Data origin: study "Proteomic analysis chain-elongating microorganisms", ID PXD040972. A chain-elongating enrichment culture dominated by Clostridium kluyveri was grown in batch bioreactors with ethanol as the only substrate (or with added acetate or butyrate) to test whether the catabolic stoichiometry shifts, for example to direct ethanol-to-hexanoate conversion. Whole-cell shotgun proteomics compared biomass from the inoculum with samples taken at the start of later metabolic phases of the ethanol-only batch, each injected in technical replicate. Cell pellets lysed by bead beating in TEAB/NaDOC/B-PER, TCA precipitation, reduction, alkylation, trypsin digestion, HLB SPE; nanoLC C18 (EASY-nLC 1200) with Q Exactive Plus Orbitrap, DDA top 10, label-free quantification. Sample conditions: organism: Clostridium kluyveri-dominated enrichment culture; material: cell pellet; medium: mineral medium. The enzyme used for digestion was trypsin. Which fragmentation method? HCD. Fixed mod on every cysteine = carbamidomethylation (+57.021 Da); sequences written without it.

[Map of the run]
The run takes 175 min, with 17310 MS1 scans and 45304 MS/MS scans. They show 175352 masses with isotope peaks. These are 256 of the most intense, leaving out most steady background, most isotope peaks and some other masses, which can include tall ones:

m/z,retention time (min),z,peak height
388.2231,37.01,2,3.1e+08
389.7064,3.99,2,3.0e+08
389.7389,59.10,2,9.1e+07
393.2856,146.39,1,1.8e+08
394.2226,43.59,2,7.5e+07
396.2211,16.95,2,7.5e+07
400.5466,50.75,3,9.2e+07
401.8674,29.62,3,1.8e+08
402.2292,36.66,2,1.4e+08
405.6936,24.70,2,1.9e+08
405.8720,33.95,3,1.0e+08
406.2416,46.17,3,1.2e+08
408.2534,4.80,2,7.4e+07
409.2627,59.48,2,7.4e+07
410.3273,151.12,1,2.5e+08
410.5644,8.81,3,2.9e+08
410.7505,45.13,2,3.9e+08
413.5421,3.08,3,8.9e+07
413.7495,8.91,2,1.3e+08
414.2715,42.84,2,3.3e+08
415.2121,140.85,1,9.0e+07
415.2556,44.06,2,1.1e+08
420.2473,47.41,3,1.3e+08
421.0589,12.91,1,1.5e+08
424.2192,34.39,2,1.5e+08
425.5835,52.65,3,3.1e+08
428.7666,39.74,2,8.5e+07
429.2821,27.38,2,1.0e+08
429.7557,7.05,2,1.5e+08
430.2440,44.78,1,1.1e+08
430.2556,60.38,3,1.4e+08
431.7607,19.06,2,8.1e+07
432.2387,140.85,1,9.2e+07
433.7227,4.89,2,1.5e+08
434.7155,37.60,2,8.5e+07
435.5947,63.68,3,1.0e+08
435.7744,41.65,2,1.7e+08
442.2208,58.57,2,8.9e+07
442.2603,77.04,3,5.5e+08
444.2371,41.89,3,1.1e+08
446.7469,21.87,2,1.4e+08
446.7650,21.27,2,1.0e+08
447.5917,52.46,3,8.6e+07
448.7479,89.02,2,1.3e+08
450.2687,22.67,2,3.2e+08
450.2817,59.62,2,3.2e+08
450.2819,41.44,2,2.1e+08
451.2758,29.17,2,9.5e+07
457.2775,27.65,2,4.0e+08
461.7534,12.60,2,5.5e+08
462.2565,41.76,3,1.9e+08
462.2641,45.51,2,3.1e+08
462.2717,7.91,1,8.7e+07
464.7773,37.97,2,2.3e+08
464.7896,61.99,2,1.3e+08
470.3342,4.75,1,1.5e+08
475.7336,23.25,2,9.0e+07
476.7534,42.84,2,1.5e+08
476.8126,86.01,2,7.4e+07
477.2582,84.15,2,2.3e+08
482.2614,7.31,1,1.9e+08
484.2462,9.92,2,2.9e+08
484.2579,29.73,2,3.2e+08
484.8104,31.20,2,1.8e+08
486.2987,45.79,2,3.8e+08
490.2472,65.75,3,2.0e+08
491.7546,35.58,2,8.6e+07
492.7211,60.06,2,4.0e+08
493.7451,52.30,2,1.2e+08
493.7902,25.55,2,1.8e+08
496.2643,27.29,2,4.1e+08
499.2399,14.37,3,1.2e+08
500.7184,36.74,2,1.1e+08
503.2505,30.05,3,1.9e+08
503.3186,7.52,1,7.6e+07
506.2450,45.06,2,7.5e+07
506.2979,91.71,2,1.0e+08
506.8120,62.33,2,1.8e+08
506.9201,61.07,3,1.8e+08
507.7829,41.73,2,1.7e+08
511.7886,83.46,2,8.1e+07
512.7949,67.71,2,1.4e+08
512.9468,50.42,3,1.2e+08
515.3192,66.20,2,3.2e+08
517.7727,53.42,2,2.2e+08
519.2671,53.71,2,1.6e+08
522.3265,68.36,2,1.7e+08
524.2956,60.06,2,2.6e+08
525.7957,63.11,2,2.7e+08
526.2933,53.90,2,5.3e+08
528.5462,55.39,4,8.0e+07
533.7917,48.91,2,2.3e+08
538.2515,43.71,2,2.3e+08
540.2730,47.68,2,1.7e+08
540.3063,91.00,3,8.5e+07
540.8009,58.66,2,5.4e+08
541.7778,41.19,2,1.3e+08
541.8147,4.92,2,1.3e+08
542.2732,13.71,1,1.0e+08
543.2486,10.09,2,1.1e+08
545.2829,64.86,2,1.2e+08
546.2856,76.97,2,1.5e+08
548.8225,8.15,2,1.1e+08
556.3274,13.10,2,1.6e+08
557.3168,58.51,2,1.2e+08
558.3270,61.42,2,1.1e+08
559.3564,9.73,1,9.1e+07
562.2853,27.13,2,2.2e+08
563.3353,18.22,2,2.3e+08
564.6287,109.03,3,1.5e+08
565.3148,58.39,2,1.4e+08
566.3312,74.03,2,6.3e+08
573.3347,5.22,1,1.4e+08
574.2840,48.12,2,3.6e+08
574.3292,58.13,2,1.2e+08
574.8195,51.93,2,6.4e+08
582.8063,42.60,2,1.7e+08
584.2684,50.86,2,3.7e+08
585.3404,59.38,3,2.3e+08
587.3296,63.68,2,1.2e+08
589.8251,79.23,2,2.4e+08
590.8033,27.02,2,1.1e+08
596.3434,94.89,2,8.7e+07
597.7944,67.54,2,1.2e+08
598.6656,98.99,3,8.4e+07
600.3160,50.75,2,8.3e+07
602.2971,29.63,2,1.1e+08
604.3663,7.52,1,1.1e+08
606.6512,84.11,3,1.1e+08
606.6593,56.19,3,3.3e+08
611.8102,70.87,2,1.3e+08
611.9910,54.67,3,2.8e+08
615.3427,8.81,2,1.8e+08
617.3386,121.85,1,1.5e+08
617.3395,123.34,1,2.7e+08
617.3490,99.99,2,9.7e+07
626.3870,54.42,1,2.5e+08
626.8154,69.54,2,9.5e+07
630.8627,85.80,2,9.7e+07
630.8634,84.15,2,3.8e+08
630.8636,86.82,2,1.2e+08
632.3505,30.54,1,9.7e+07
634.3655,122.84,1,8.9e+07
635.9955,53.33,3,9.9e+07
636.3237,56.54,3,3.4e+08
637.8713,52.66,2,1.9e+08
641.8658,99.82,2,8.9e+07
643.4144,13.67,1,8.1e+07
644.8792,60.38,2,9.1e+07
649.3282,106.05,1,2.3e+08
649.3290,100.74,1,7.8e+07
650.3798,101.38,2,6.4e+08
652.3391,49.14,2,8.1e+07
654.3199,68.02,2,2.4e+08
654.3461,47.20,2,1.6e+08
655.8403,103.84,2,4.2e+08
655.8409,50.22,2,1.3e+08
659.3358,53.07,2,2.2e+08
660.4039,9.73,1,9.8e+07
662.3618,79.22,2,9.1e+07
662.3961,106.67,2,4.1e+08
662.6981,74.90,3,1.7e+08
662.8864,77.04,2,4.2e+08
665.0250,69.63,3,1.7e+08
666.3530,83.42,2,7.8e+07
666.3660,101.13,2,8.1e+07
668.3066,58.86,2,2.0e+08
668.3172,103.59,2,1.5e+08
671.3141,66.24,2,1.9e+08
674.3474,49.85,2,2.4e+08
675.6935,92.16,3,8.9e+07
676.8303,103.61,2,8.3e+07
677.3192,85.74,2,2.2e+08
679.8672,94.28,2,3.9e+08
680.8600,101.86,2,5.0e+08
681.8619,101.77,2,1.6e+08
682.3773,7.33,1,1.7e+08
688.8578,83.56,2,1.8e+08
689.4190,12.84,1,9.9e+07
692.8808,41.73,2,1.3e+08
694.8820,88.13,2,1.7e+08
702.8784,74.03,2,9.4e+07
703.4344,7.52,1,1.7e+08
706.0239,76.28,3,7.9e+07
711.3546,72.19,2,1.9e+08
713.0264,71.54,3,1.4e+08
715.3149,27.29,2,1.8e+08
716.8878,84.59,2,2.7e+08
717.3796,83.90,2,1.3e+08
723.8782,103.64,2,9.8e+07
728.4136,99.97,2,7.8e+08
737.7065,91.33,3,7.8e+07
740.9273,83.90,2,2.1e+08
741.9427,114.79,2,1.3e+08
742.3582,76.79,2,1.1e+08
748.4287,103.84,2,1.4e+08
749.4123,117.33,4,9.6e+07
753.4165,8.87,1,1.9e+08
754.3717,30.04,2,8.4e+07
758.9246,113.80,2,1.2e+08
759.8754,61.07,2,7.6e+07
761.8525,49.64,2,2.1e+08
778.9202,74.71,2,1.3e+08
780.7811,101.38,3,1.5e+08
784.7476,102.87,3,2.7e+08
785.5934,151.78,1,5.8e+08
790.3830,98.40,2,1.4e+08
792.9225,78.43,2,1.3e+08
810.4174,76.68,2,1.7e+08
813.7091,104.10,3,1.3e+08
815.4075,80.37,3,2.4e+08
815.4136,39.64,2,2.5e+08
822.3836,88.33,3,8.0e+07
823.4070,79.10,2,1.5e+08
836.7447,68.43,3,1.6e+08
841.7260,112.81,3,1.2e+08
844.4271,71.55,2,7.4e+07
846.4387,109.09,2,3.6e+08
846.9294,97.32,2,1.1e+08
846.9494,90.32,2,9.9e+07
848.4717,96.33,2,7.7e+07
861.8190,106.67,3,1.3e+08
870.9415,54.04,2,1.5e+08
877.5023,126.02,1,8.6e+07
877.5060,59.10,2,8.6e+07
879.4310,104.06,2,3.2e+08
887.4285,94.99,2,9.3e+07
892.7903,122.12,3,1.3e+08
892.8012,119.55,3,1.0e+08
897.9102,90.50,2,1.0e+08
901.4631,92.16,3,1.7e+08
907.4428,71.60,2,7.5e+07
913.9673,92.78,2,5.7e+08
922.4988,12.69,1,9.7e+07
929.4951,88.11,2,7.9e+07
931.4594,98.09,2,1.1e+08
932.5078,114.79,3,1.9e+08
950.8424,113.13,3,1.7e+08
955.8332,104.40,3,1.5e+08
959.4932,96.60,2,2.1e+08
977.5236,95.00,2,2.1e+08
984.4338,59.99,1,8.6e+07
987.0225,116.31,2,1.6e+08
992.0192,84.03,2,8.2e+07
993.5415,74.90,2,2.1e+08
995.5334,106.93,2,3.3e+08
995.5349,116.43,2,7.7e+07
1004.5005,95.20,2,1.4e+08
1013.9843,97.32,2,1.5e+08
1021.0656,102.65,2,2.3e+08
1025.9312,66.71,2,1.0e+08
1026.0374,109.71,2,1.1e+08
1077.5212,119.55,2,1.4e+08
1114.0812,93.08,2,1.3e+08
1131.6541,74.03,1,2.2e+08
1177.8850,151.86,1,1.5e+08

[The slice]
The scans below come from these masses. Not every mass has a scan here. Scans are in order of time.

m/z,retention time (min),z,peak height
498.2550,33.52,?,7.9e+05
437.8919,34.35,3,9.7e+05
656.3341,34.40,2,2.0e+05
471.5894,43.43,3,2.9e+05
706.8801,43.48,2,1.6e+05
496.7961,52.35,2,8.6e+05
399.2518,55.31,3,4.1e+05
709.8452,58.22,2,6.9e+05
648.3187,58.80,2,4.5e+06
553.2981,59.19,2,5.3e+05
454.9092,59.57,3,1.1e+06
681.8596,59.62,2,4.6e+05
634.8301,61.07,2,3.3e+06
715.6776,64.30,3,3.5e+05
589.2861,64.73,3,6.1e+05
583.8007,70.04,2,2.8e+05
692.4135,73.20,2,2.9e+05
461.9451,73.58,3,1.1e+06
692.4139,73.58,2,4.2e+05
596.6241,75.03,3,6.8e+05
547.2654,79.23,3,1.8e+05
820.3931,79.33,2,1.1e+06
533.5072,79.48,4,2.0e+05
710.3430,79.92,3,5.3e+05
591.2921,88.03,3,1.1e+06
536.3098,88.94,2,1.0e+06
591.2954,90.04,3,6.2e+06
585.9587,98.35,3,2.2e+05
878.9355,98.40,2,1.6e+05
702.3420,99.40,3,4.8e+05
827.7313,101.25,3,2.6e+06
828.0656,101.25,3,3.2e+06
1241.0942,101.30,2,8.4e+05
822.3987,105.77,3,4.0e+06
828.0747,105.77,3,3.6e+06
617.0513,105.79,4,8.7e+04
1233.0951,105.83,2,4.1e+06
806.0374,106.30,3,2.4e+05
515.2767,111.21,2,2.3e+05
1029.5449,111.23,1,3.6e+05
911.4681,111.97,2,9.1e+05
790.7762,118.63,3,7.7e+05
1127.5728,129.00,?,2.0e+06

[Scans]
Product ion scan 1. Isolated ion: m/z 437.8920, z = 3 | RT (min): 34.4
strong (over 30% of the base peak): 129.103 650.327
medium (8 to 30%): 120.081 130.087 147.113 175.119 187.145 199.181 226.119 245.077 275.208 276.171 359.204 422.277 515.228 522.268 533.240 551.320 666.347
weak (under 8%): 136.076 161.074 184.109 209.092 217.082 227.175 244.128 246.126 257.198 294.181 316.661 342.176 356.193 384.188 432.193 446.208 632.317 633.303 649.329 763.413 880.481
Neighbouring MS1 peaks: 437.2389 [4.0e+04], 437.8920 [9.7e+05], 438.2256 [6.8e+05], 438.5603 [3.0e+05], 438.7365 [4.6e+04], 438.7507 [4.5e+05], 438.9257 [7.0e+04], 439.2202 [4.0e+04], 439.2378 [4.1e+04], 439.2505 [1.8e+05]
What it could be: {"DKGMTIDEFKK": "99%"}
Peak assignments: y1 = 147.113, y2 = 275.208, y3 = 422.277, y4 = 551.320, y5 = 666.347, y7 = 880.481, b2 = 244.128, b4 = 432.193, b5 = 533.240, y1-H2O = 129.103, y1-NH3 = 130.087, y2-H2O = 257.198, b2-H2O = 226.119, b5-H2O = 515.228, F immonium = 120.081

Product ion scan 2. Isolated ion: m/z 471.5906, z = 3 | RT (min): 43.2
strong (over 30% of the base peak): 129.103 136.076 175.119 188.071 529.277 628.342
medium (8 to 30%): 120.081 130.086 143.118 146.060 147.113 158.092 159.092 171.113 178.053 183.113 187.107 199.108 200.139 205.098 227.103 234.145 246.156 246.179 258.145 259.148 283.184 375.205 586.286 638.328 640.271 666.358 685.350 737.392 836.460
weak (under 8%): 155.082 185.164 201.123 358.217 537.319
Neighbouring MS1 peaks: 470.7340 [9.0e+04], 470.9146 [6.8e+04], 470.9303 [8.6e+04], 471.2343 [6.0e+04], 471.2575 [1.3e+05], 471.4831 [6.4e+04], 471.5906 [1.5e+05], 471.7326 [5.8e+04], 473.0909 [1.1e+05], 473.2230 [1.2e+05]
What it could be: {"DKNIDVVVGPEAR via the M+1 peak": "99%"}
Peak assignments: y1 = 175.119, y2 = 246.156, y3 = 375.205, y5 = 529.277, y6 = 628.342, b5 = 586.286, b6 = 685.350, y1-NH3 = 158.092, b2-NH3 = 227.103

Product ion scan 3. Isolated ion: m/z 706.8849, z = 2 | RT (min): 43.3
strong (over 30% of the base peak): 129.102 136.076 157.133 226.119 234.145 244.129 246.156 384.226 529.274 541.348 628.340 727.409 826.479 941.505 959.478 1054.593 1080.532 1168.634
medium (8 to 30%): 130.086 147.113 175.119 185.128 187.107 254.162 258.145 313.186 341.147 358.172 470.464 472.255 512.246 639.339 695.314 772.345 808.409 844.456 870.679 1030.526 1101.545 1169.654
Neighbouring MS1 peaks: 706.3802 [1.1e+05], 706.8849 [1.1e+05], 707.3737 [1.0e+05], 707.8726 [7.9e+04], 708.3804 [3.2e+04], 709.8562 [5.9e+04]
What it could be: {"DKNIDVVVGPEAR via the M+1 peak": "99%"}
Peak assignments: y1 = 175.119, y2 = 246.156, y4 = 472.255, y5 = 529.274, y6 = 628.340, y7 = 727.409, y8 = 826.479, y9 = 941.505, y10 = 1054.593, y11 = 1168.634, b2 = 244.129, b3 = 358.172, y5-NH3 = 512.246, b2-H2O = 226.119, b3-NH3 = 341.147

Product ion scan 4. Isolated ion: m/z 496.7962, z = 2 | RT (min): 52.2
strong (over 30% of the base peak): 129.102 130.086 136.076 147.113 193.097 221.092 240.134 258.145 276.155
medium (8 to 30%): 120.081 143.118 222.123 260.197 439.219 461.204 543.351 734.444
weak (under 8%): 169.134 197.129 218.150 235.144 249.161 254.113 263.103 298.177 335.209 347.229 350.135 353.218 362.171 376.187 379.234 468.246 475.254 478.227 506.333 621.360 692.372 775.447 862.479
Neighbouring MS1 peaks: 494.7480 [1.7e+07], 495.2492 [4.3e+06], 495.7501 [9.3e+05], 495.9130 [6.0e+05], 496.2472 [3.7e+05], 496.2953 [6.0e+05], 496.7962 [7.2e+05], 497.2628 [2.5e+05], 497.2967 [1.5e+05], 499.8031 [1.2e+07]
What it could be: {"EKLDFVLK via the M+1 peak": "99%"}
Peak assignments: y1 = 147.113, y2 = 260.197, y4 = 506.333, y5 = 621.360, y6 = 734.444, b2 = 258.145, y1-H2O = 129.102, y1-NH3 = 130.086, b2-H2O = 240.134, b3-H2O = 353.218, b4-H2O = 468.246, internal DFV = 362.171, internal LDF = 376.187, internal LDFV = 475.254, F immonium = 120.081

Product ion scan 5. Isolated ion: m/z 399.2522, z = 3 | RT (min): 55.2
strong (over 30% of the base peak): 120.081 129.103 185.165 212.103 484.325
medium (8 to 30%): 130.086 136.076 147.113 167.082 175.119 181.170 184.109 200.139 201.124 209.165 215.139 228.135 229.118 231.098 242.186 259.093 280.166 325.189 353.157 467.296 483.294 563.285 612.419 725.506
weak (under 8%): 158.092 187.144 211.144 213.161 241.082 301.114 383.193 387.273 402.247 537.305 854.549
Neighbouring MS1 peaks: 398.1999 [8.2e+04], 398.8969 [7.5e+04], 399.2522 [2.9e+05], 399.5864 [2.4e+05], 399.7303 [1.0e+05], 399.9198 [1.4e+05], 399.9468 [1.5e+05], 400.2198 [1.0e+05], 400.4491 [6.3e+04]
What it could be: {"LVEELKPLVR": "99%"}
Peak assignments: y1 = 175.119, y3 = 387.273, y4 = 484.325, y5 = 612.419, y6 = 725.506, y7 = 854.549, b2 = 213.161, y1-NH3 = 158.092, y4-NH3 = 467.296, y8-H2O^2+ = 483.294, a2 = 185.165

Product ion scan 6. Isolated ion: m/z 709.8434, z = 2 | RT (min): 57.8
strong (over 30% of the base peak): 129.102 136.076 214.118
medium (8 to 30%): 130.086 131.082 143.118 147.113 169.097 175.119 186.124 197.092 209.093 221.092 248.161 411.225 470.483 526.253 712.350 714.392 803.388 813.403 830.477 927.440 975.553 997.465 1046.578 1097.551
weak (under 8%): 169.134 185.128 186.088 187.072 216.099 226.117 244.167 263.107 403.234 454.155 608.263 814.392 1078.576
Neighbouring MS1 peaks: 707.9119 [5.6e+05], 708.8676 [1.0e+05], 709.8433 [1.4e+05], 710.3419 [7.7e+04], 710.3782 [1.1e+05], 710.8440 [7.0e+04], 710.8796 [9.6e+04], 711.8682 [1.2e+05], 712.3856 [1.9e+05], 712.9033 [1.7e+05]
What it could be: {"SAYGLNTSVDYTK": "99%"}
Peak assignments: y1 = 147.113, y2 = 248.161, y3 = 411.225, y4 = 526.253, y6 = 712.350, y7 = 813.403, y8 = 927.440, y10 = 1097.551, y1-H2O = 129.102, y1-NH3 = 130.086, a2 = 131.082, internal NT = 216.099, internal YG = 221.092, Y immonium = 136.076

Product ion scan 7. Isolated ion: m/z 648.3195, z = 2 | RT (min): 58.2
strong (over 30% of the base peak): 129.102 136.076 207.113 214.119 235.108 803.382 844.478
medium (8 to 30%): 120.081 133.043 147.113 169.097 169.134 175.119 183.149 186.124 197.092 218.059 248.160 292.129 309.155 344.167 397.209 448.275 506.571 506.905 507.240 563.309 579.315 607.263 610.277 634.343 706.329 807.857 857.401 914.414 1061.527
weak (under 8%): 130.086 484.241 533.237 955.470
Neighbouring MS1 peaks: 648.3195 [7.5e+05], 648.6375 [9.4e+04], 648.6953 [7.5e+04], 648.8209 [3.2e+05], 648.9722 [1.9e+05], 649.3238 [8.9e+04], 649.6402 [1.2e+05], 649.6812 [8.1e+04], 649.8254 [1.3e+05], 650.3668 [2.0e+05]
What it could be: {"YAGCPLADSITK": "99%"}
Peak assignments: y1 = 147.113, y2 = 248.160, y4 = 448.275, y5 = 563.309, y6 = 634.343, y8 = 844.478, y10 = 1061.527, b2 = 235.108, b3 = 292.129, y1-H2O = 129.102, y1-NH3 = 130.086, a2 = 207.113, internal GC = 218.059, internal PLAD = 397.209, internal PLADS = 484.241, C(cam) immonium = 133.043, Y immonium = 136.076

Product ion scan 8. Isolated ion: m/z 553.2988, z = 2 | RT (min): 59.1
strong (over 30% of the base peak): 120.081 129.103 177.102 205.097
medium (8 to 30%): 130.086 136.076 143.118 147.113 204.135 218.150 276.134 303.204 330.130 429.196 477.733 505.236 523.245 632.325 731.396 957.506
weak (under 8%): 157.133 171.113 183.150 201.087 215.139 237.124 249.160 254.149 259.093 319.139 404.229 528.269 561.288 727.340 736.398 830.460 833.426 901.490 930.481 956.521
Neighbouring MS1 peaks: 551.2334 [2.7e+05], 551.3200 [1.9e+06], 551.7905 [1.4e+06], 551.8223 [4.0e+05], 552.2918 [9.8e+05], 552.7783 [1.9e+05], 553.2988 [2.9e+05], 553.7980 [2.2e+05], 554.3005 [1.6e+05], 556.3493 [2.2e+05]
What it could be: {"GFAVVAEEVGK": "99%"}
Peak assignments: y1 = 147.113, y2 = 204.135, y3 = 303.204, y5 = 561.288, y6 = 632.325, y7 = 731.396, y8 = 830.460, b2 = 205.097, b3 = 276.134, y1-H2O = 129.103, y1-NH3 = 130.086, a2 = 177.102, internal AV-CO = 143.118, internal AV = 171.113, internal AE = 201.087, internal EE = 259.093, internal AEE = 330.130, internal VAEE = 429.196, F immonium = 120.081

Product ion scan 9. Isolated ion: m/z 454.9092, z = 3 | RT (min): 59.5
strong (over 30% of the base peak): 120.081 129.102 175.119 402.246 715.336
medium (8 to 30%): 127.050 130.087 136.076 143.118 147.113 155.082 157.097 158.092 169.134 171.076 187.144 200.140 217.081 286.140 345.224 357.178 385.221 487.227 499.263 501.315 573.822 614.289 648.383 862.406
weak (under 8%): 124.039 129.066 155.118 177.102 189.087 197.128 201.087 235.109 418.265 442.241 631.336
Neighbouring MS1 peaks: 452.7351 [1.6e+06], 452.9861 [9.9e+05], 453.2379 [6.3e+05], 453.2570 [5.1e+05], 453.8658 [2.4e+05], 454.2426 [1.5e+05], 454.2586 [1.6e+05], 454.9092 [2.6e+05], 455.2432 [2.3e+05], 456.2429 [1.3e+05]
What it could be: {"TDNRIDFVGGIR": "99%"}
Peak assignments: y1 = 175.119, y3 = 345.224, y4 = 402.246, y5 = 501.315, y6 = 648.383, y10^2+ = 573.822, y11^2+ = 631.336, b2 = 217.081, b4 = 487.227, b6 = 715.336, b7 = 862.406, y1-NH3 = 158.092, y4-NH3 = 385.221, b4-H2O^2+ = 235.109, a2 = 189.087, internal VG-CO = 129.102, internal VG = 157.097, internal DNRI = 499.263, F immonium = 120.081

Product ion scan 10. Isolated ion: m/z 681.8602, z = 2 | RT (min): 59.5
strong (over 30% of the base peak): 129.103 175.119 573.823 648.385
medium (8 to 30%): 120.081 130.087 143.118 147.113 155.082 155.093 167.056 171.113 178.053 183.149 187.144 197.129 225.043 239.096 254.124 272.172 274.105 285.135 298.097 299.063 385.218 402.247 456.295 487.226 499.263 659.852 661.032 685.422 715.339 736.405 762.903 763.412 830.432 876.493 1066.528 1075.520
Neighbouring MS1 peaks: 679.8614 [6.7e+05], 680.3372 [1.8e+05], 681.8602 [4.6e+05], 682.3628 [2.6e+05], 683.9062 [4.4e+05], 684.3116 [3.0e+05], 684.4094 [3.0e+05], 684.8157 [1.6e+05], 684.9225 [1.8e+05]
Same neutral mass as scan 9, at another charge and at about the same time. Recurring here: that scan's b4, b6, y1, y4, y6 and y10^2+.
What it could be: {"TDNRIDFVGGIR": "99%"}
Peak assignments: y1 = 175.119, y4 = 402.247, y6 = 648.385, y7 = 763.412, y8 = 876.493, y10^2+ = 573.823, b4 = 487.226, b6 = 715.339, b10 = 1075.520, y4-NH3 = 385.218, internal GI-CO = 143.118, internal GI = 171.113, internal DNRI = 499.263, F immonium = 120.081

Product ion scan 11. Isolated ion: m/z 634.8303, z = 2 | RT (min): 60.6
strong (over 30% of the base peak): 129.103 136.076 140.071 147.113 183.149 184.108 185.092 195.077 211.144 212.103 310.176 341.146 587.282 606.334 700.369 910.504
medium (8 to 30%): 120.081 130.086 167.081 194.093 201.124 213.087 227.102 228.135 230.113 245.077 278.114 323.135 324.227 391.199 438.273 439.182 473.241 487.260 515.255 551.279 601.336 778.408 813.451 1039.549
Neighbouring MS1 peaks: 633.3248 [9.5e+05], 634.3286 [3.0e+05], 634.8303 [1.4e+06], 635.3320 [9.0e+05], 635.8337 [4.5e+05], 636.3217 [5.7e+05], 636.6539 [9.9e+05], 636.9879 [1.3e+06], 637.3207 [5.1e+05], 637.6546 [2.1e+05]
What it could be: {"QTEPLINYYK": "99%"}
Peak assignments: y1 = 147.113, y2 = 310.176, y3 = 473.241, y4 = 587.282, y5 = 700.369, y6 = 813.451, y7 = 910.504, y8 = 1039.549, b2 = 230.113, y1-H2O = 129.103, y1-NH3 = 130.086, b2-H2O = 212.103, b2-NH3 = 213.087, b3-H2O = 341.146, b4-NH3 = 439.182, b5-H2O = 551.279, b7-H2O = 778.408, internal PL-CO = 183.149, internal PL = 211.144, internal EP = 227.102, internal IN = 228.135, internal NY = 278.114, internal PLI = 324.227, internal INY = 391.199, internal PLIN = 438.273, internal PLINY = 601.336, Y immonium = 136.076

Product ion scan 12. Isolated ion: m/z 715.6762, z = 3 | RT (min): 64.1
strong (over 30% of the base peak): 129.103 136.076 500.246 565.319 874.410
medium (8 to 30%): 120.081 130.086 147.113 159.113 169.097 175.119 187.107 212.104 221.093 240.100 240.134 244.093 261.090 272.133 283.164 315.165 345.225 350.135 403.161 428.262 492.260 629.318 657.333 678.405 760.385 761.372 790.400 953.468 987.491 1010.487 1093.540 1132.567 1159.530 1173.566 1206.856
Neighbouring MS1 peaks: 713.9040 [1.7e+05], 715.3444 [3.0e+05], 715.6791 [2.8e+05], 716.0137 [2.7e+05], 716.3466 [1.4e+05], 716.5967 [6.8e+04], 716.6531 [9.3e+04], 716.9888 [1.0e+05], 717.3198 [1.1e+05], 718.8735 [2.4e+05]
What it could be: {"DRVEPYNLGDNEIHM(+15.99)AVR via the M+1 peak": "95%"}
Peak assignments: y1 = 175.119, y3 = 345.225, y4 = 492.260, y5 = 629.318, y5^2+ = 315.165, b2 = 272.133, b4 = 500.246, b7 = 874.410, b8 = 987.491, b10 = 1159.530, y4-CH4SO = 428.262, y5-CH4SO = 565.319, y5-CH4SO^2+ = 283.164, y6-CH4SO = 678.405, y10-CH4SO = 1093.540, Y immonium = 136.076

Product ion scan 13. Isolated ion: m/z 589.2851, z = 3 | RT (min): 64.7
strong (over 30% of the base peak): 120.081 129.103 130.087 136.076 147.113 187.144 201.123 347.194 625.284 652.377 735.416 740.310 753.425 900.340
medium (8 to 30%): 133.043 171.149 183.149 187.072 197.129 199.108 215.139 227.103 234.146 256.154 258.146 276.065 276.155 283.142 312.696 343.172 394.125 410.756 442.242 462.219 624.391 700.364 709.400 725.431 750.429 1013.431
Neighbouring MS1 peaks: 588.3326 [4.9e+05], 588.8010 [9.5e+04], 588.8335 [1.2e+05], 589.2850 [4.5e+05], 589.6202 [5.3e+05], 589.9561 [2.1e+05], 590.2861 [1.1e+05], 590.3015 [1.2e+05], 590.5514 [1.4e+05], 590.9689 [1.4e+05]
What it could be: {"GERVPLTICDYDAEK": "99%"}
Peak assignments: y1 = 147.113, y2 = 276.155, y3 = 347.194, y4 = 462.219, y5 = 625.284, y6 = 740.310, y7 = 900.340, y8 = 1013.431, b2 = 187.072, b3 = 343.172, b4 = 442.242, b6 = 652.377, b7 = 753.425, y1-H2O = 129.103, y1-NH3 = 130.087, y2-H2O = 258.146, b7-H2O = 735.416, a7 = 725.431, internal LT-CO = 187.144, internal VP = 197.129, internal LT = 215.139, internal CD = 276.065, internal DYD = 394.125, C(cam) immonium = 133.043, Y immonium = 136.076

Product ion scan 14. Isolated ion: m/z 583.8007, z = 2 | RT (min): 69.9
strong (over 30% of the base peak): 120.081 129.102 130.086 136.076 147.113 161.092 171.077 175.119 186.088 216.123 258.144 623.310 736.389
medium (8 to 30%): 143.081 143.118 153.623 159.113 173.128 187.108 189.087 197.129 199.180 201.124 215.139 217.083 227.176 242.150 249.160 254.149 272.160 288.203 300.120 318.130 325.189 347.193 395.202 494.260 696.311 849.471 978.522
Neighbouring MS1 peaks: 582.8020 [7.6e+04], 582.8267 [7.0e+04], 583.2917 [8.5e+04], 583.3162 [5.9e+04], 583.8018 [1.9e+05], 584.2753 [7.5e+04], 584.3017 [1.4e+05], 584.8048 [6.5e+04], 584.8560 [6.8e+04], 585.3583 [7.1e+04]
What it could be: {"TSELIEFAEK": "99%"}
Peak assignments: y1 = 147.113, y3 = 347.193, y4 = 494.260, y5 = 623.310, y6 = 736.389, y7 = 849.471, y8 = 978.522, b2 = 189.087, b3 = 318.130, y1-H2O = 129.102, y1-NH3 = 130.086, y2-H2O = 258.144, b2-H2O = 171.077, b3-H2O = 300.120, a2 = 161.092, internal LI-CO = 199.180, internal SE = 217.083, internal LI = 227.176, F immonium = 120.081

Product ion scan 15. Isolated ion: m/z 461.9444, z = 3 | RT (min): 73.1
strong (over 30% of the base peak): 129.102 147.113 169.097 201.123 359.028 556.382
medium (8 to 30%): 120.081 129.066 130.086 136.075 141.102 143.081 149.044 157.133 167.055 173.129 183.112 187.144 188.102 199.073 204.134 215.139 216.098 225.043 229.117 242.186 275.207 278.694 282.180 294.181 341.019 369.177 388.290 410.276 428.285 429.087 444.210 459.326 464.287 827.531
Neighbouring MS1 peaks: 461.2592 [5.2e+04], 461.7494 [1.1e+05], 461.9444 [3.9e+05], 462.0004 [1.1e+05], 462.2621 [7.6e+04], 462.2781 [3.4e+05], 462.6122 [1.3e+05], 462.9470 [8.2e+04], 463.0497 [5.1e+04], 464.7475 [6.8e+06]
What it could be: {"NTLDLSAIPAIKK": "99%"}
Peak assignments: y1 = 147.113, y2 = 275.207, y3 = 388.290, y4 = 459.326, y5 = 556.382, y5^2+ = 278.694, y8 = 827.531, b2 = 216.098, b4 = 444.210, y1-H2O = 129.102, y1-NH3 = 130.086, b2-NH3 = 199.073, a2 = 188.102, internal AIP = 282.180, internal PAIK = 410.276

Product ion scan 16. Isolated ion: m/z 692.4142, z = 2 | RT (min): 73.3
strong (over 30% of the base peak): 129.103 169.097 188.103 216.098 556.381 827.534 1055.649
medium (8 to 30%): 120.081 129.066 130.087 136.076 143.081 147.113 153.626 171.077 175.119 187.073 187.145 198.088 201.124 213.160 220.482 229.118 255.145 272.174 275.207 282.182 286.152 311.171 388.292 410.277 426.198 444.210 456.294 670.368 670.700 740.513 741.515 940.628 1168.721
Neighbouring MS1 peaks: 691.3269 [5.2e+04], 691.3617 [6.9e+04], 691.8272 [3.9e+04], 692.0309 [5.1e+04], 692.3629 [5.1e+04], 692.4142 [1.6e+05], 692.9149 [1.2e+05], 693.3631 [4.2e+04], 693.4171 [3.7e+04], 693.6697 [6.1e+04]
Same neutral mass as scan 15, in a different charge state and at about the same time. The peaks in common include that scan's b2, b4, y1, y2, y3, y5 and y8.
What it could be: {"NTLDLSAIPAIKK": "99%"}
Peak assignments: y1 = 147.113, y2 = 275.207, y3 = 388.292, y5 = 556.381, y7 = 740.513, y8 = 827.534, y9 = 940.628, y10 = 1055.649, y11 = 1168.721, b2 = 216.098, b4 = 444.210, y1-H2O = 129.103, y1-NH3 = 130.087, b2-H2O = 198.088, b3-H2O = 311.171, b4-H2O = 426.198, a2 = 188.103, internal PA = 169.097, internal LS = 201.124, internal LD = 229.118, internal AIP = 282.182, internal PAIK = 410.277

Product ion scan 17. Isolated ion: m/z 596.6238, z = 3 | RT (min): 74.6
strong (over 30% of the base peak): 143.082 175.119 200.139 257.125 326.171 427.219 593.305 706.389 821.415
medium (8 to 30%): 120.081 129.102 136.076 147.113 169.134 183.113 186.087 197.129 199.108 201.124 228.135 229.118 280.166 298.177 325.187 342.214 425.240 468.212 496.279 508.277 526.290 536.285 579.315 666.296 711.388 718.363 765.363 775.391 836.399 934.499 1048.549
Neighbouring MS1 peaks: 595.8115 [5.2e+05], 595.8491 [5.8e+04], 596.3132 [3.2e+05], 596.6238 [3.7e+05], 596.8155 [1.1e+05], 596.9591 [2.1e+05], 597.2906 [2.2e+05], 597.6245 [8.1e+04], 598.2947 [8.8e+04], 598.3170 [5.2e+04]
What it could be: {"KYDCVVAIGPMIM(+15.99)M(+15.99)K": "35%", "KYDCVVAIGPM(+15.99)IM(+15.99)MK": "30%", "KYDCVVAIGPM(+15.99)IMM(+15.99)K": "25%"}
The site of the modification is ambiguous.
Peak assignments for the first candidate: y1 = 147.113, b5 = 666.296, b6 = 765.363, b7 = 836.399, y1-H2O = 129.102, y6-CH4SO = 718.363, Y immonium = 136.076

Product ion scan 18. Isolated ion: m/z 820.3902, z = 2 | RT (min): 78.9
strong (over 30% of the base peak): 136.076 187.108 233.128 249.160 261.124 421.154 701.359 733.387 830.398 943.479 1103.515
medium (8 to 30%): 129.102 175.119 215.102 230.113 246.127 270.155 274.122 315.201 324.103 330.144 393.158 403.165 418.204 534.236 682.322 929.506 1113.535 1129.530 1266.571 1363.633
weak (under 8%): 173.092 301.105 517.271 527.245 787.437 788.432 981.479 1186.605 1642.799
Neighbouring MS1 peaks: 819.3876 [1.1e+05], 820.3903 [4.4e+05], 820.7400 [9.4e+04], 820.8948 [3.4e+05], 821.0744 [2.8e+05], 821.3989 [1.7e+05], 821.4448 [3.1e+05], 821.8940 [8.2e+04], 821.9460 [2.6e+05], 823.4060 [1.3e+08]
What it could be: {"YIPYCIEPSVGADR": "99%"}
Peak assignments: y1 = 175.119, y4 = 418.204, y5 = 517.271, y7 = 701.359, y8 = 830.398, y9 = 943.479, y10 = 1103.515, y11 = 1266.571, y12 = 1363.633, y12^2+ = 682.322, a2 = 249.160, internal SV = 187.108, internal PY-CO = 233.128, internal CI-CO = 246.127, internal PY = 261.124, internal CI = 274.122, internal YC = 324.103, internal CIE = 403.165, internal PYC = 421.154, internal PSVGAD = 527.245, internal IPYC = 534.236, Y immonium = 136.076

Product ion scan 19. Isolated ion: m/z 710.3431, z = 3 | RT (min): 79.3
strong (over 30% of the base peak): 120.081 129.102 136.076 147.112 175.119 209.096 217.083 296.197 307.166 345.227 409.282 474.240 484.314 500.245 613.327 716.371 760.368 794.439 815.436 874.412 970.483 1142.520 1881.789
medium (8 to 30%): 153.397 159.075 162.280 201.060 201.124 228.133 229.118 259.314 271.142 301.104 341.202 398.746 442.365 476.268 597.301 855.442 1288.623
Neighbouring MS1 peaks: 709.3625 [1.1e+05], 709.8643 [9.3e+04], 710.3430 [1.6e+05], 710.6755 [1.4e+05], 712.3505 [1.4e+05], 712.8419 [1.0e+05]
What it could be: {"DRVEPYNLGDN(+0.98)EIHMAVR": "90%"}
Peak assignments: y1 = 175.119, y3 = 345.227, y4 = 476.268, y5 = 613.327, y5^2+ = 307.166, y7 = 855.442, y8 = 970.483, y10 = 1142.520, b4 = 500.245, b5 = 597.301, b6 = 760.368, b7 = 874.412, Y immonium = 136.076

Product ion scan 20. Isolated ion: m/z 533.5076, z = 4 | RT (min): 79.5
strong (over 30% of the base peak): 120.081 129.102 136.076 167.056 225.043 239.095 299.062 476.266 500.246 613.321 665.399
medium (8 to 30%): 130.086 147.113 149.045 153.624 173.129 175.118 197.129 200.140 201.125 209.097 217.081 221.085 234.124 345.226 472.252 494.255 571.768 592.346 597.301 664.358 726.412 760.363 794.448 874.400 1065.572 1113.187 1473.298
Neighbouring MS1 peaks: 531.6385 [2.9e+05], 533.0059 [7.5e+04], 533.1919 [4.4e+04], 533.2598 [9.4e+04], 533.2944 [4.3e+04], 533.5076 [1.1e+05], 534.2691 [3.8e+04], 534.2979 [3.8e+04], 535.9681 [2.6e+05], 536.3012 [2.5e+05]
What it could be: {"DRVEPYNLGDN(+0.98)EIHMAVR via the M+2 peak": "90%"}
Peak assignments: y1 = 175.118, y3 = 345.226, y4 = 476.266, y5 = 613.321, y6 = 726.412, y10^2+ = 571.768, b4 = 500.246, b5 = 597.301, b6 = 760.363, b7 = 874.400, b8^2+ = 494.255, a4 = 472.252, Y immonium = 136.076

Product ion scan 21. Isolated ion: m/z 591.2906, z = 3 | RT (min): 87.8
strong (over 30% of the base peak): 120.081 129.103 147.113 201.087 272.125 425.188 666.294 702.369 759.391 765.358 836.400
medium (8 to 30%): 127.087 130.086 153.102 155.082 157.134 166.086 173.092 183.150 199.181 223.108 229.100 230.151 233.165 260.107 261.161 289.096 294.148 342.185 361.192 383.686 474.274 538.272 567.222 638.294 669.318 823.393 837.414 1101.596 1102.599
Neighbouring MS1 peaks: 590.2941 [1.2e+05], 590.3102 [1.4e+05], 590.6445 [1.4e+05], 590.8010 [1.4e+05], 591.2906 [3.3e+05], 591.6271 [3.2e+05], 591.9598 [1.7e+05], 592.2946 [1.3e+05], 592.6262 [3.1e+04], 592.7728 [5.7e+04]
What it could be: {"KYDCVVAIGPMIMM(+15.99)K": "95%"}
Peak assignments: y1 = 147.113, y2 = 294.148, y3 = 425.188, y4 = 538.272, y5 = 669.318, y6^2+ = 383.686, y7 = 823.393, b4 = 567.222, b5 = 666.294, b6 = 765.358, b7 = 836.400, y1-H2O = 129.103, y1-NH3 = 130.086, y2-CH4SO = 230.151, y3-CH4SO = 361.192, y4-CH4SO = 474.274, y6-CH4SO = 702.369, y7-CH4SO = 759.391, a5 = 638.294, internal PMI = 342.185

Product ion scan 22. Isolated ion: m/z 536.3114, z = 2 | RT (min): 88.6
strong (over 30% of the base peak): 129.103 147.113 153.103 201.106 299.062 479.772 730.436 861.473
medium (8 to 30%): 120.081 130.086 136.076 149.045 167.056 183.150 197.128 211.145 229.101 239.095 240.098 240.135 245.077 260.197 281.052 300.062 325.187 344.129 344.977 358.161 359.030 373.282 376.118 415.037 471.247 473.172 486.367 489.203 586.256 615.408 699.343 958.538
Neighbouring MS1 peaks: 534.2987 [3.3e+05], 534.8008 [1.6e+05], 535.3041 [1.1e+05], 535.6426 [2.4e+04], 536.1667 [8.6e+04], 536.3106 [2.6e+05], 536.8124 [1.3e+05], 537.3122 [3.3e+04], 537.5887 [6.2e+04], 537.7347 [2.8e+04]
What it could be: {"LPMDEILLK": "99%"}
Peak assignments: y1 = 147.113, y2 = 260.197, y3 = 373.282, y4 = 486.367, y5 = 615.408, y6 = 730.436, y7 = 861.473, y8 = 958.538, y8^2+ = 479.772, b2 = 211.145, b5 = 586.256, b6 = 699.343, y1-H2O = 129.103, y1-NH3 = 130.086, a2 = 183.150, internal PM-CO = 201.106, internal PM = 229.101, internal DE = 245.077, internal PMD = 344.129, internal DEI = 358.161, internal MDE = 376.118, internal DEIL = 471.247, internal PMDE = 473.172, internal MDEI = 489.203

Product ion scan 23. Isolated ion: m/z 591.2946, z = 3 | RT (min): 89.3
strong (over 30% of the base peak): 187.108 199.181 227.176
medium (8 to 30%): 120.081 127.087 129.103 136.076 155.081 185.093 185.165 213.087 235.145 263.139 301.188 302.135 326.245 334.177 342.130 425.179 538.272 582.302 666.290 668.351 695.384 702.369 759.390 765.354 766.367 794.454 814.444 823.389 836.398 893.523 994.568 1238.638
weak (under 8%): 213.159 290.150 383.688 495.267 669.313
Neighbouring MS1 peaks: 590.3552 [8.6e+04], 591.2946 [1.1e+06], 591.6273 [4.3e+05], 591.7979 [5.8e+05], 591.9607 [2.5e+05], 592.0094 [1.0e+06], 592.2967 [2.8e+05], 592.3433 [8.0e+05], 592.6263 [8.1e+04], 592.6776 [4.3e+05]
The same precursor as scan 21, but 2 min later. Shared peaks include scan 21's b5, b6, b7, y4, y5, y6^2+ and y7.
What it could be: {"KYDCVVAIGPMIMM(+15.99)K": "50%", "KYDCVVAIGPMIM(+15.99)MK": "45%"}
The site of the modification is ambiguous.
Peak assignments for the first candidate: y4 = 538.272, y5 = 669.313, y6 = 766.367, y6^2+ = 383.688, y7 = 823.389, b5 = 666.290, b6 = 765.354, b7 = 836.398, y1-H2O = 129.103, y6-CH4SO = 702.369, y7-CH4SO = 759.390, Y immonium = 136.076

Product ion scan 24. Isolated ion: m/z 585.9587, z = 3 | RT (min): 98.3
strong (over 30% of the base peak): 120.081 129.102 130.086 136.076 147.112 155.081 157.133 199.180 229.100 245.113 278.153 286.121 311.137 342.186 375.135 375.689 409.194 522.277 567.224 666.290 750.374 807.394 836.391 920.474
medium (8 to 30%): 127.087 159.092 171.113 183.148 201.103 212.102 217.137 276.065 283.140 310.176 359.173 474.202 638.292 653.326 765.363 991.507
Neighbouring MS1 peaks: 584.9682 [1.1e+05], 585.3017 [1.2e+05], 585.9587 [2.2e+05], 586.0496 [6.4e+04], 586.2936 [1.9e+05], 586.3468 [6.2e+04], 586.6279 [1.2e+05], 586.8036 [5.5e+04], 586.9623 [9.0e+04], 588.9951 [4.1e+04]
Compared with scan 21, the neutral mass is about 16.00 Da lighter. Shared peaks include scan 21's b4, b5, b6, b7 and y1. Shifted by that mass, divided by the ion's charge: scan 21's y2 to 278.153, y3 to 409.194, y4 to 522.277, y5 to 653.326, y6^2+ to 375.689.
What it could be: {"KYDCVVAIGPMIMMK": "99%"}
Peak assignments: y1 = 147.112, y2 = 278.153, y3 = 409.194, y4 = 522.277, y5 = 653.326, y6 = 750.374, y6^2+ = 375.689, y7 = 807.394, y8 = 920.474, y9 = 991.507, b4 = 567.224, b5 = 666.290, b6 = 765.363, b7 = 836.391, y1-H2O = 129.102, y1-NH3 = 130.086, a5 = 638.292, internal GP-CO = 127.087, internal GP = 155.081, internal VA = 171.113, internal PM-CO = 201.103, internal PM = 229.100, internal DC = 276.065, internal GPM = 286.121, internal PMI = 342.186, internal CVV = 359.173, internal DCV = 375.135, internal DCVV = 474.202, Y immonium = 136.076

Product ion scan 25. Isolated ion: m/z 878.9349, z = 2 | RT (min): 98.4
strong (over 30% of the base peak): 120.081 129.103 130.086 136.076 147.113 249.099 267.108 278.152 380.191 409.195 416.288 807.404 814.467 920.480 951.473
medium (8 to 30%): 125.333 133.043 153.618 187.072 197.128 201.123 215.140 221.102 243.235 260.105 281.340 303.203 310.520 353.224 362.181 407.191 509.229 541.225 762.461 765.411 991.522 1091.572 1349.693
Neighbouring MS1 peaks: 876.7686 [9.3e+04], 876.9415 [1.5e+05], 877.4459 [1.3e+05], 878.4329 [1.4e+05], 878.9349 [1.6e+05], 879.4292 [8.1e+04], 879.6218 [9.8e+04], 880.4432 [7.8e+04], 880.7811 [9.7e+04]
What it could be: {"KYDCVVAIGPMIMMK via the M+1 peak": "99%"}
Peak assignments: y1 = 147.113, y2 = 278.152, y3 = 409.195, y7 = 807.404, y8 = 920.480, y9 = 991.522, y12 = 1349.693, b3 = 407.191, y1-H2O = 129.103, y1-NH3 = 130.086, C(cam) immonium = 133.043, Y immonium = 136.076

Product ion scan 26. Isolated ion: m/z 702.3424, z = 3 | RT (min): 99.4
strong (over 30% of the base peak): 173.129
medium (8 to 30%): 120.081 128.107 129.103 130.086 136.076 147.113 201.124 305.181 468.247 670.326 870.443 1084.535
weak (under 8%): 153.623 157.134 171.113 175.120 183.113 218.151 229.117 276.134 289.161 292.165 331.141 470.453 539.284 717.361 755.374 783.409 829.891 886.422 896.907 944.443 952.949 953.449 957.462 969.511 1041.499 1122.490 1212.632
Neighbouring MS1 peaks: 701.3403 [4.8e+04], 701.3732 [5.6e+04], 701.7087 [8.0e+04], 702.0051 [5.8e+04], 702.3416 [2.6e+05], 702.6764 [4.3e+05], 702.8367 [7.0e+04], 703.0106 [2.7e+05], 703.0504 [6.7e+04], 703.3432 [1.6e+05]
What it could be: {"SILDEN(+0.98)GYKDVSIMAYSAK": "80%"}
Peak assignments: y1 = 147.113, y2 = 218.151, y3 = 305.181, y4 = 468.247, y5 = 539.284, y6 = 670.326, y7 = 783.409, y8 = 870.443, y9 = 969.511, y10 = 1084.535, y11 = 1212.632, y17^2+ = 952.949, b2 = 201.124, b17^2+ = 944.443, y1-H2O = 129.103, y1-NH3 = 130.086, y15-H2O^2+ = 829.891, b2-H2O = 183.113, a2 = 173.129, internal LD = 229.117, internal YK = 292.165, Y immonium = 136.076, y17^2+ M+1 = 953.449

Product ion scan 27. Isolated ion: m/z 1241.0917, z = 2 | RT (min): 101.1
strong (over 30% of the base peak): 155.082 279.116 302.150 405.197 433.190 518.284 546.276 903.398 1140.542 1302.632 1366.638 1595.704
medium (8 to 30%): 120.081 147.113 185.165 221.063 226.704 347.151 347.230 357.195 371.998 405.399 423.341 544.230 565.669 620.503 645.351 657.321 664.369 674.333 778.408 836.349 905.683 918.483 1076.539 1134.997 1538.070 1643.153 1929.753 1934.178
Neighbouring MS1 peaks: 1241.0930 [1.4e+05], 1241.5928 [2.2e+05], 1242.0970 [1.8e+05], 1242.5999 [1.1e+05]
What it could be: {"VIPGFMIQGGDPEGTGM(+15.99)GGPGYSIK": "90%"}
Peak assignments: y1 = 147.113, y3 = 347.230, y6 = 664.369, y8 = 778.408, y12 = 1140.542, y14 = 1366.638, y17 = 1595.704, y23^2+ = 1134.997, b6 = 645.351, y12-CH4SO = 1076.539, y14-CH4SO = 1302.632, a2 = 185.165, internal PGF = 302.150, internal PGFM = 433.190, internal PGFMI = 546.276, internal PGFMIQ = 674.333, F immonium = 120.081

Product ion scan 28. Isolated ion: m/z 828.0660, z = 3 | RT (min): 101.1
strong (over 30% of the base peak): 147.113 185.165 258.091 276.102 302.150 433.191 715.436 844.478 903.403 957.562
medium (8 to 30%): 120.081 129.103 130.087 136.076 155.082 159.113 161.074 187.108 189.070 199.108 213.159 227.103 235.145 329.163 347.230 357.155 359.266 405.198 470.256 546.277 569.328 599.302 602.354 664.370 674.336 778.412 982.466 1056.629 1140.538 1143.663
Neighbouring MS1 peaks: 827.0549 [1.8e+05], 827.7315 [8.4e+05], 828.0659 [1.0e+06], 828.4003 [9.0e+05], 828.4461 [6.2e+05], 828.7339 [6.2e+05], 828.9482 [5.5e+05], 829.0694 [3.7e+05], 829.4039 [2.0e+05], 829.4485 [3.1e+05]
What it could be: {"VIPGFMIQGGDPEGTGM(+15.99)GGPGYSIK via the M+1 peak": "90%"}
Peak assignments: y1 = 147.113, y3 = 347.230, y6 = 664.370, y8 = 778.412, y10 = 982.466, y12 = 1140.538, b2 = 213.159, y1-H2O = 129.103, y1-NH3 = 130.087, a2 = 185.165, internal PGF = 302.150, internal PGFM = 433.191, internal PGFMI = 546.277, internal PGFMIQ = 674.336, F immonium = 120.081, Y immonium = 136.076

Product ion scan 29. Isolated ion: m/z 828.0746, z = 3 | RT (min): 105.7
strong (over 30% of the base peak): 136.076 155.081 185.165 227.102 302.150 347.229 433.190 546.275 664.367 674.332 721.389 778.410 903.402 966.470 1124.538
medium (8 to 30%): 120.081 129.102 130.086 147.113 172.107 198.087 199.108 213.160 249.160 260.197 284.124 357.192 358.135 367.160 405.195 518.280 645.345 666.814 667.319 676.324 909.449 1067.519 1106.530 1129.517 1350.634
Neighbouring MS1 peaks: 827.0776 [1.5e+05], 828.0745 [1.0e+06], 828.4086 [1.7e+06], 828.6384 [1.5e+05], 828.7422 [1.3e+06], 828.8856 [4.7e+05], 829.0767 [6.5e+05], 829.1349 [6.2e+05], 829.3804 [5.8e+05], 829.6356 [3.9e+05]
What it could be: {"VIPGFM(+15.99)IQGGDPEGTGMGGPGYSIK via the M+1 peak": "85%"}
Peak assignments: y1 = 147.113, y2 = 260.197, y3 = 347.229, y6 = 664.367, y7 = 721.389, y8 = 778.410, y9 = 909.449, y10 = 966.470, y11 = 1067.519, y12 = 1124.538, y14 = 1350.634, b2 = 213.160, y1-H2O = 129.102, y1-NH3 = 130.086, y12-H2O = 1106.530, y14-H2O^2+ = 666.814, a2 = 185.165, internal PG = 155.081, internal PE-CO = 199.108, internal PE = 227.102, internal PEG = 284.124, internal PGF = 302.150, internal QGGD = 358.135, F immonium = 120.081, Y immonium = 136.076, y14-H2O^2+ M+1 = 667.319

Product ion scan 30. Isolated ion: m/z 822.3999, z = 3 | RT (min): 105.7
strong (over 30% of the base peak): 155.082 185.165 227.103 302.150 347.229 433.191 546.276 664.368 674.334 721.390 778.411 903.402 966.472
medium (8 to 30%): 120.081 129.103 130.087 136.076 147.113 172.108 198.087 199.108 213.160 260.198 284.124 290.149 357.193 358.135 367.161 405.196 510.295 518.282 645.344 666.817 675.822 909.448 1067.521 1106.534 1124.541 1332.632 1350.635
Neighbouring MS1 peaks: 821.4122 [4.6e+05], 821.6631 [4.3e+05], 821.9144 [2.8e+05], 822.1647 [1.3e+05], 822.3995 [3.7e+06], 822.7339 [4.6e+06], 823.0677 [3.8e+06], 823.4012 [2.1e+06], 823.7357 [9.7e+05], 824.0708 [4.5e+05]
Against scan 27, the neutral mass is about 15.99 Da lighter. Shared peaks include scan 27's b6, y1, y3, y6 and y8. Shifted by that mass: scan 27's y12 to 1124.541, y14 to 1350.635.
What it could be: {"VIPGFMIQGGDPEGTGMGGPGYSIK": "99%"}
Peak assignments: y1 = 147.113, y2 = 260.198, y3 = 347.229, y4 = 510.295, y6 = 664.368, y7 = 721.390, y8 = 778.411, y9 = 909.448, y10 = 966.472, y11 = 1067.521, y12 = 1124.541, y14 = 1350.635, y14^2+ = 675.822, b2 = 213.160, b6 = 645.344, y1-H2O = 129.103, y1-NH3 = 130.087, y12-H2O = 1106.534, y14-H2O = 1332.632, y14-H2O^2+ = 666.817, a2 = 185.165, internal PG = 155.082, internal PE-CO = 199.108, internal PE = 227.103, internal PEG = 284.124, internal PGF = 302.150, internal QGGD = 358.135, internal PGFM = 433.191, internal PGFMI = 546.276, internal PGFMIQ = 674.334, F immonium = 120.081, Y immonium = 136.076

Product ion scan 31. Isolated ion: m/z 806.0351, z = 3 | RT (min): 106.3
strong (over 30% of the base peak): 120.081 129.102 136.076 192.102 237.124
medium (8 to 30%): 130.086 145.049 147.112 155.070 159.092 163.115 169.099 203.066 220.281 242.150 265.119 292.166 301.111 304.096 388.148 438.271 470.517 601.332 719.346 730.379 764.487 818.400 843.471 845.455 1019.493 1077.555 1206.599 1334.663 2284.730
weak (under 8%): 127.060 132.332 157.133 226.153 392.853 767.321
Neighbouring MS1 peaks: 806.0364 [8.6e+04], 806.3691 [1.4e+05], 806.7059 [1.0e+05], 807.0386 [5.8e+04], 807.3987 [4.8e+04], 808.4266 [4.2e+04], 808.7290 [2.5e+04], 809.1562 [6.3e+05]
What it could be: {"YTDSQGMDALQESFIEYYKK": "90%"}
Peak assignments: y1 = 147.112, y3 = 438.271, y4 = 601.332, y5 = 730.379, y6 = 843.471, y8 = 1077.555, y9 = 1206.599, y10 = 1334.663, b2 = 265.119, y1-H2O = 129.102, y1-NH3 = 130.086, a2 = 237.124, internal DS = 203.066, internal LQ = 242.150, internal YK = 292.166, internal GMD = 304.096, internal DSQG = 388.148, F immonium = 120.081, Y immonium = 136.076

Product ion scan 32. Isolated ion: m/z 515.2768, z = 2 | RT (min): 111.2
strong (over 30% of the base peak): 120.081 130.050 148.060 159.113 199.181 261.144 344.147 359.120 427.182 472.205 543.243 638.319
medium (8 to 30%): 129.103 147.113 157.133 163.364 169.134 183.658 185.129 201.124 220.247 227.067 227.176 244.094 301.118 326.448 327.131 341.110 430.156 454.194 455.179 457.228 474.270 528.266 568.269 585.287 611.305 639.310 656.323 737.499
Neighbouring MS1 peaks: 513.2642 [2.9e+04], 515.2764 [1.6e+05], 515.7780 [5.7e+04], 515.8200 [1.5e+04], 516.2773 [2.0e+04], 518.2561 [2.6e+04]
What it could be: {"QDDILAIIE": "99%"}
Peak assignments: y1 = 148.060, y2 = 261.144, b2 = 244.094, b3 = 359.120, b4 = 472.205, b5 = 585.287, b6 = 656.323, y1-H2O = 130.050, b2-NH3 = 227.067, b3-H2O = 341.110, b4-H2O = 454.194, b4-NH3 = 455.179, b5-NH3 = 568.269, b6-H2O = 638.319, internal LA-CO = 157.133, internal LA = 185.129, internal IL-CO = 199.181, internal IL = 227.176, internal DDI = 344.147, internal DDIL = 457.228

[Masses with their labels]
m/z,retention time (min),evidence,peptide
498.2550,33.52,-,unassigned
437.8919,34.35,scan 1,DKGMTIDEFKK
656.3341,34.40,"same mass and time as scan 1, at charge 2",DKGMTIDEFKK
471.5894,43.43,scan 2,DKNIDVVVGPEAR via the M+1 peak
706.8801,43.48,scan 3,DKNIDVVVGPEAR via the M+1 peak
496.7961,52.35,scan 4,EKLDFVLK via the M+1 peak
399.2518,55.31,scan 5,LVEELKPLVR
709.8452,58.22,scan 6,SAYGLNTSVDYTK
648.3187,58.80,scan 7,YAGCPLADSITK
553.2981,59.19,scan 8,GFAVVAEEVGK
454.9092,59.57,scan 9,TDNRIDFVGGIR
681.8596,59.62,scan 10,TDNRIDFVGGIR
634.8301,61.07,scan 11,QTEPLINYYK
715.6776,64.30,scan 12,DRVEPYNLGDNEIHM(+15.99)AVR via the M+1 peak
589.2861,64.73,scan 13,GERVPLTICDYDAEK
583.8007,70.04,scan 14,TSELIEFAEK
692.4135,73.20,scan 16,NTLDLSAIPAIKK
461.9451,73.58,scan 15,NTLDLSAIPAIKK
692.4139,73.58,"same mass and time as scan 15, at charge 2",NTLDLSAIPAIKK
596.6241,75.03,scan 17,KYDCVVAIGPMIM(+15.99)M(+15.99)K (site uncertain)
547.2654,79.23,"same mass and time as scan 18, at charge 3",YIPYCIEPSVGADR
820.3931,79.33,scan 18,YIPYCIEPSVGADR
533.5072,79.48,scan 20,DRVEPYNLGDN(+0.98)EIHMAVR via the M+2 peak
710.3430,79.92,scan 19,DRVEPYNLGDN(+0.98)EIHMAVR
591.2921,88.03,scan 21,KYDCVVAIGPMIMM(+15.99)K
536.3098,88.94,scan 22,LPMDEILLK
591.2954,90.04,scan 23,KYDCVVAIGPMIMM(+15.99)K (site uncertain)
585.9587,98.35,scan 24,KYDCVVAIGPMIMMK
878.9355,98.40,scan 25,KYDCVVAIGPMIMMK via the M+1 peak
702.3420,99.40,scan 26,SILDEN(+0.98)GYKDVSIMAYSAK (uncertain)
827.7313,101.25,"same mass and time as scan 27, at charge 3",VIPGFMIQGGDPEGTGM(+15.99)GGPGYSIK
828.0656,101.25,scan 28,VIPGFMIQGGDPEGTGM(+15.99)GGPGYSIK via the M+1 peak
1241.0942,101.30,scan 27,VIPGFMIQGGDPEGTGM(+15.99)GGPGYSIK
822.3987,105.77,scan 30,VIPGFMIQGGDPEGTGMGGPGYSIK
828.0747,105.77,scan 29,VIPGFM(+15.99)IQGGDPEGTGMGGPGYSIK via the M+1 peak
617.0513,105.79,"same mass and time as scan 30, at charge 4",VIPGFMIQGGDPEGTGMGGPGYSIK
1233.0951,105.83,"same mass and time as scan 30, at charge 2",VIPGFMIQGGDPEGTGMGGPGYSIK
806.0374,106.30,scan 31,YTDSQGMDALQESFIEYYKK
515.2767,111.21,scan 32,QDDILAIIE
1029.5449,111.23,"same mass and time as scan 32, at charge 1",QDDILAIIE
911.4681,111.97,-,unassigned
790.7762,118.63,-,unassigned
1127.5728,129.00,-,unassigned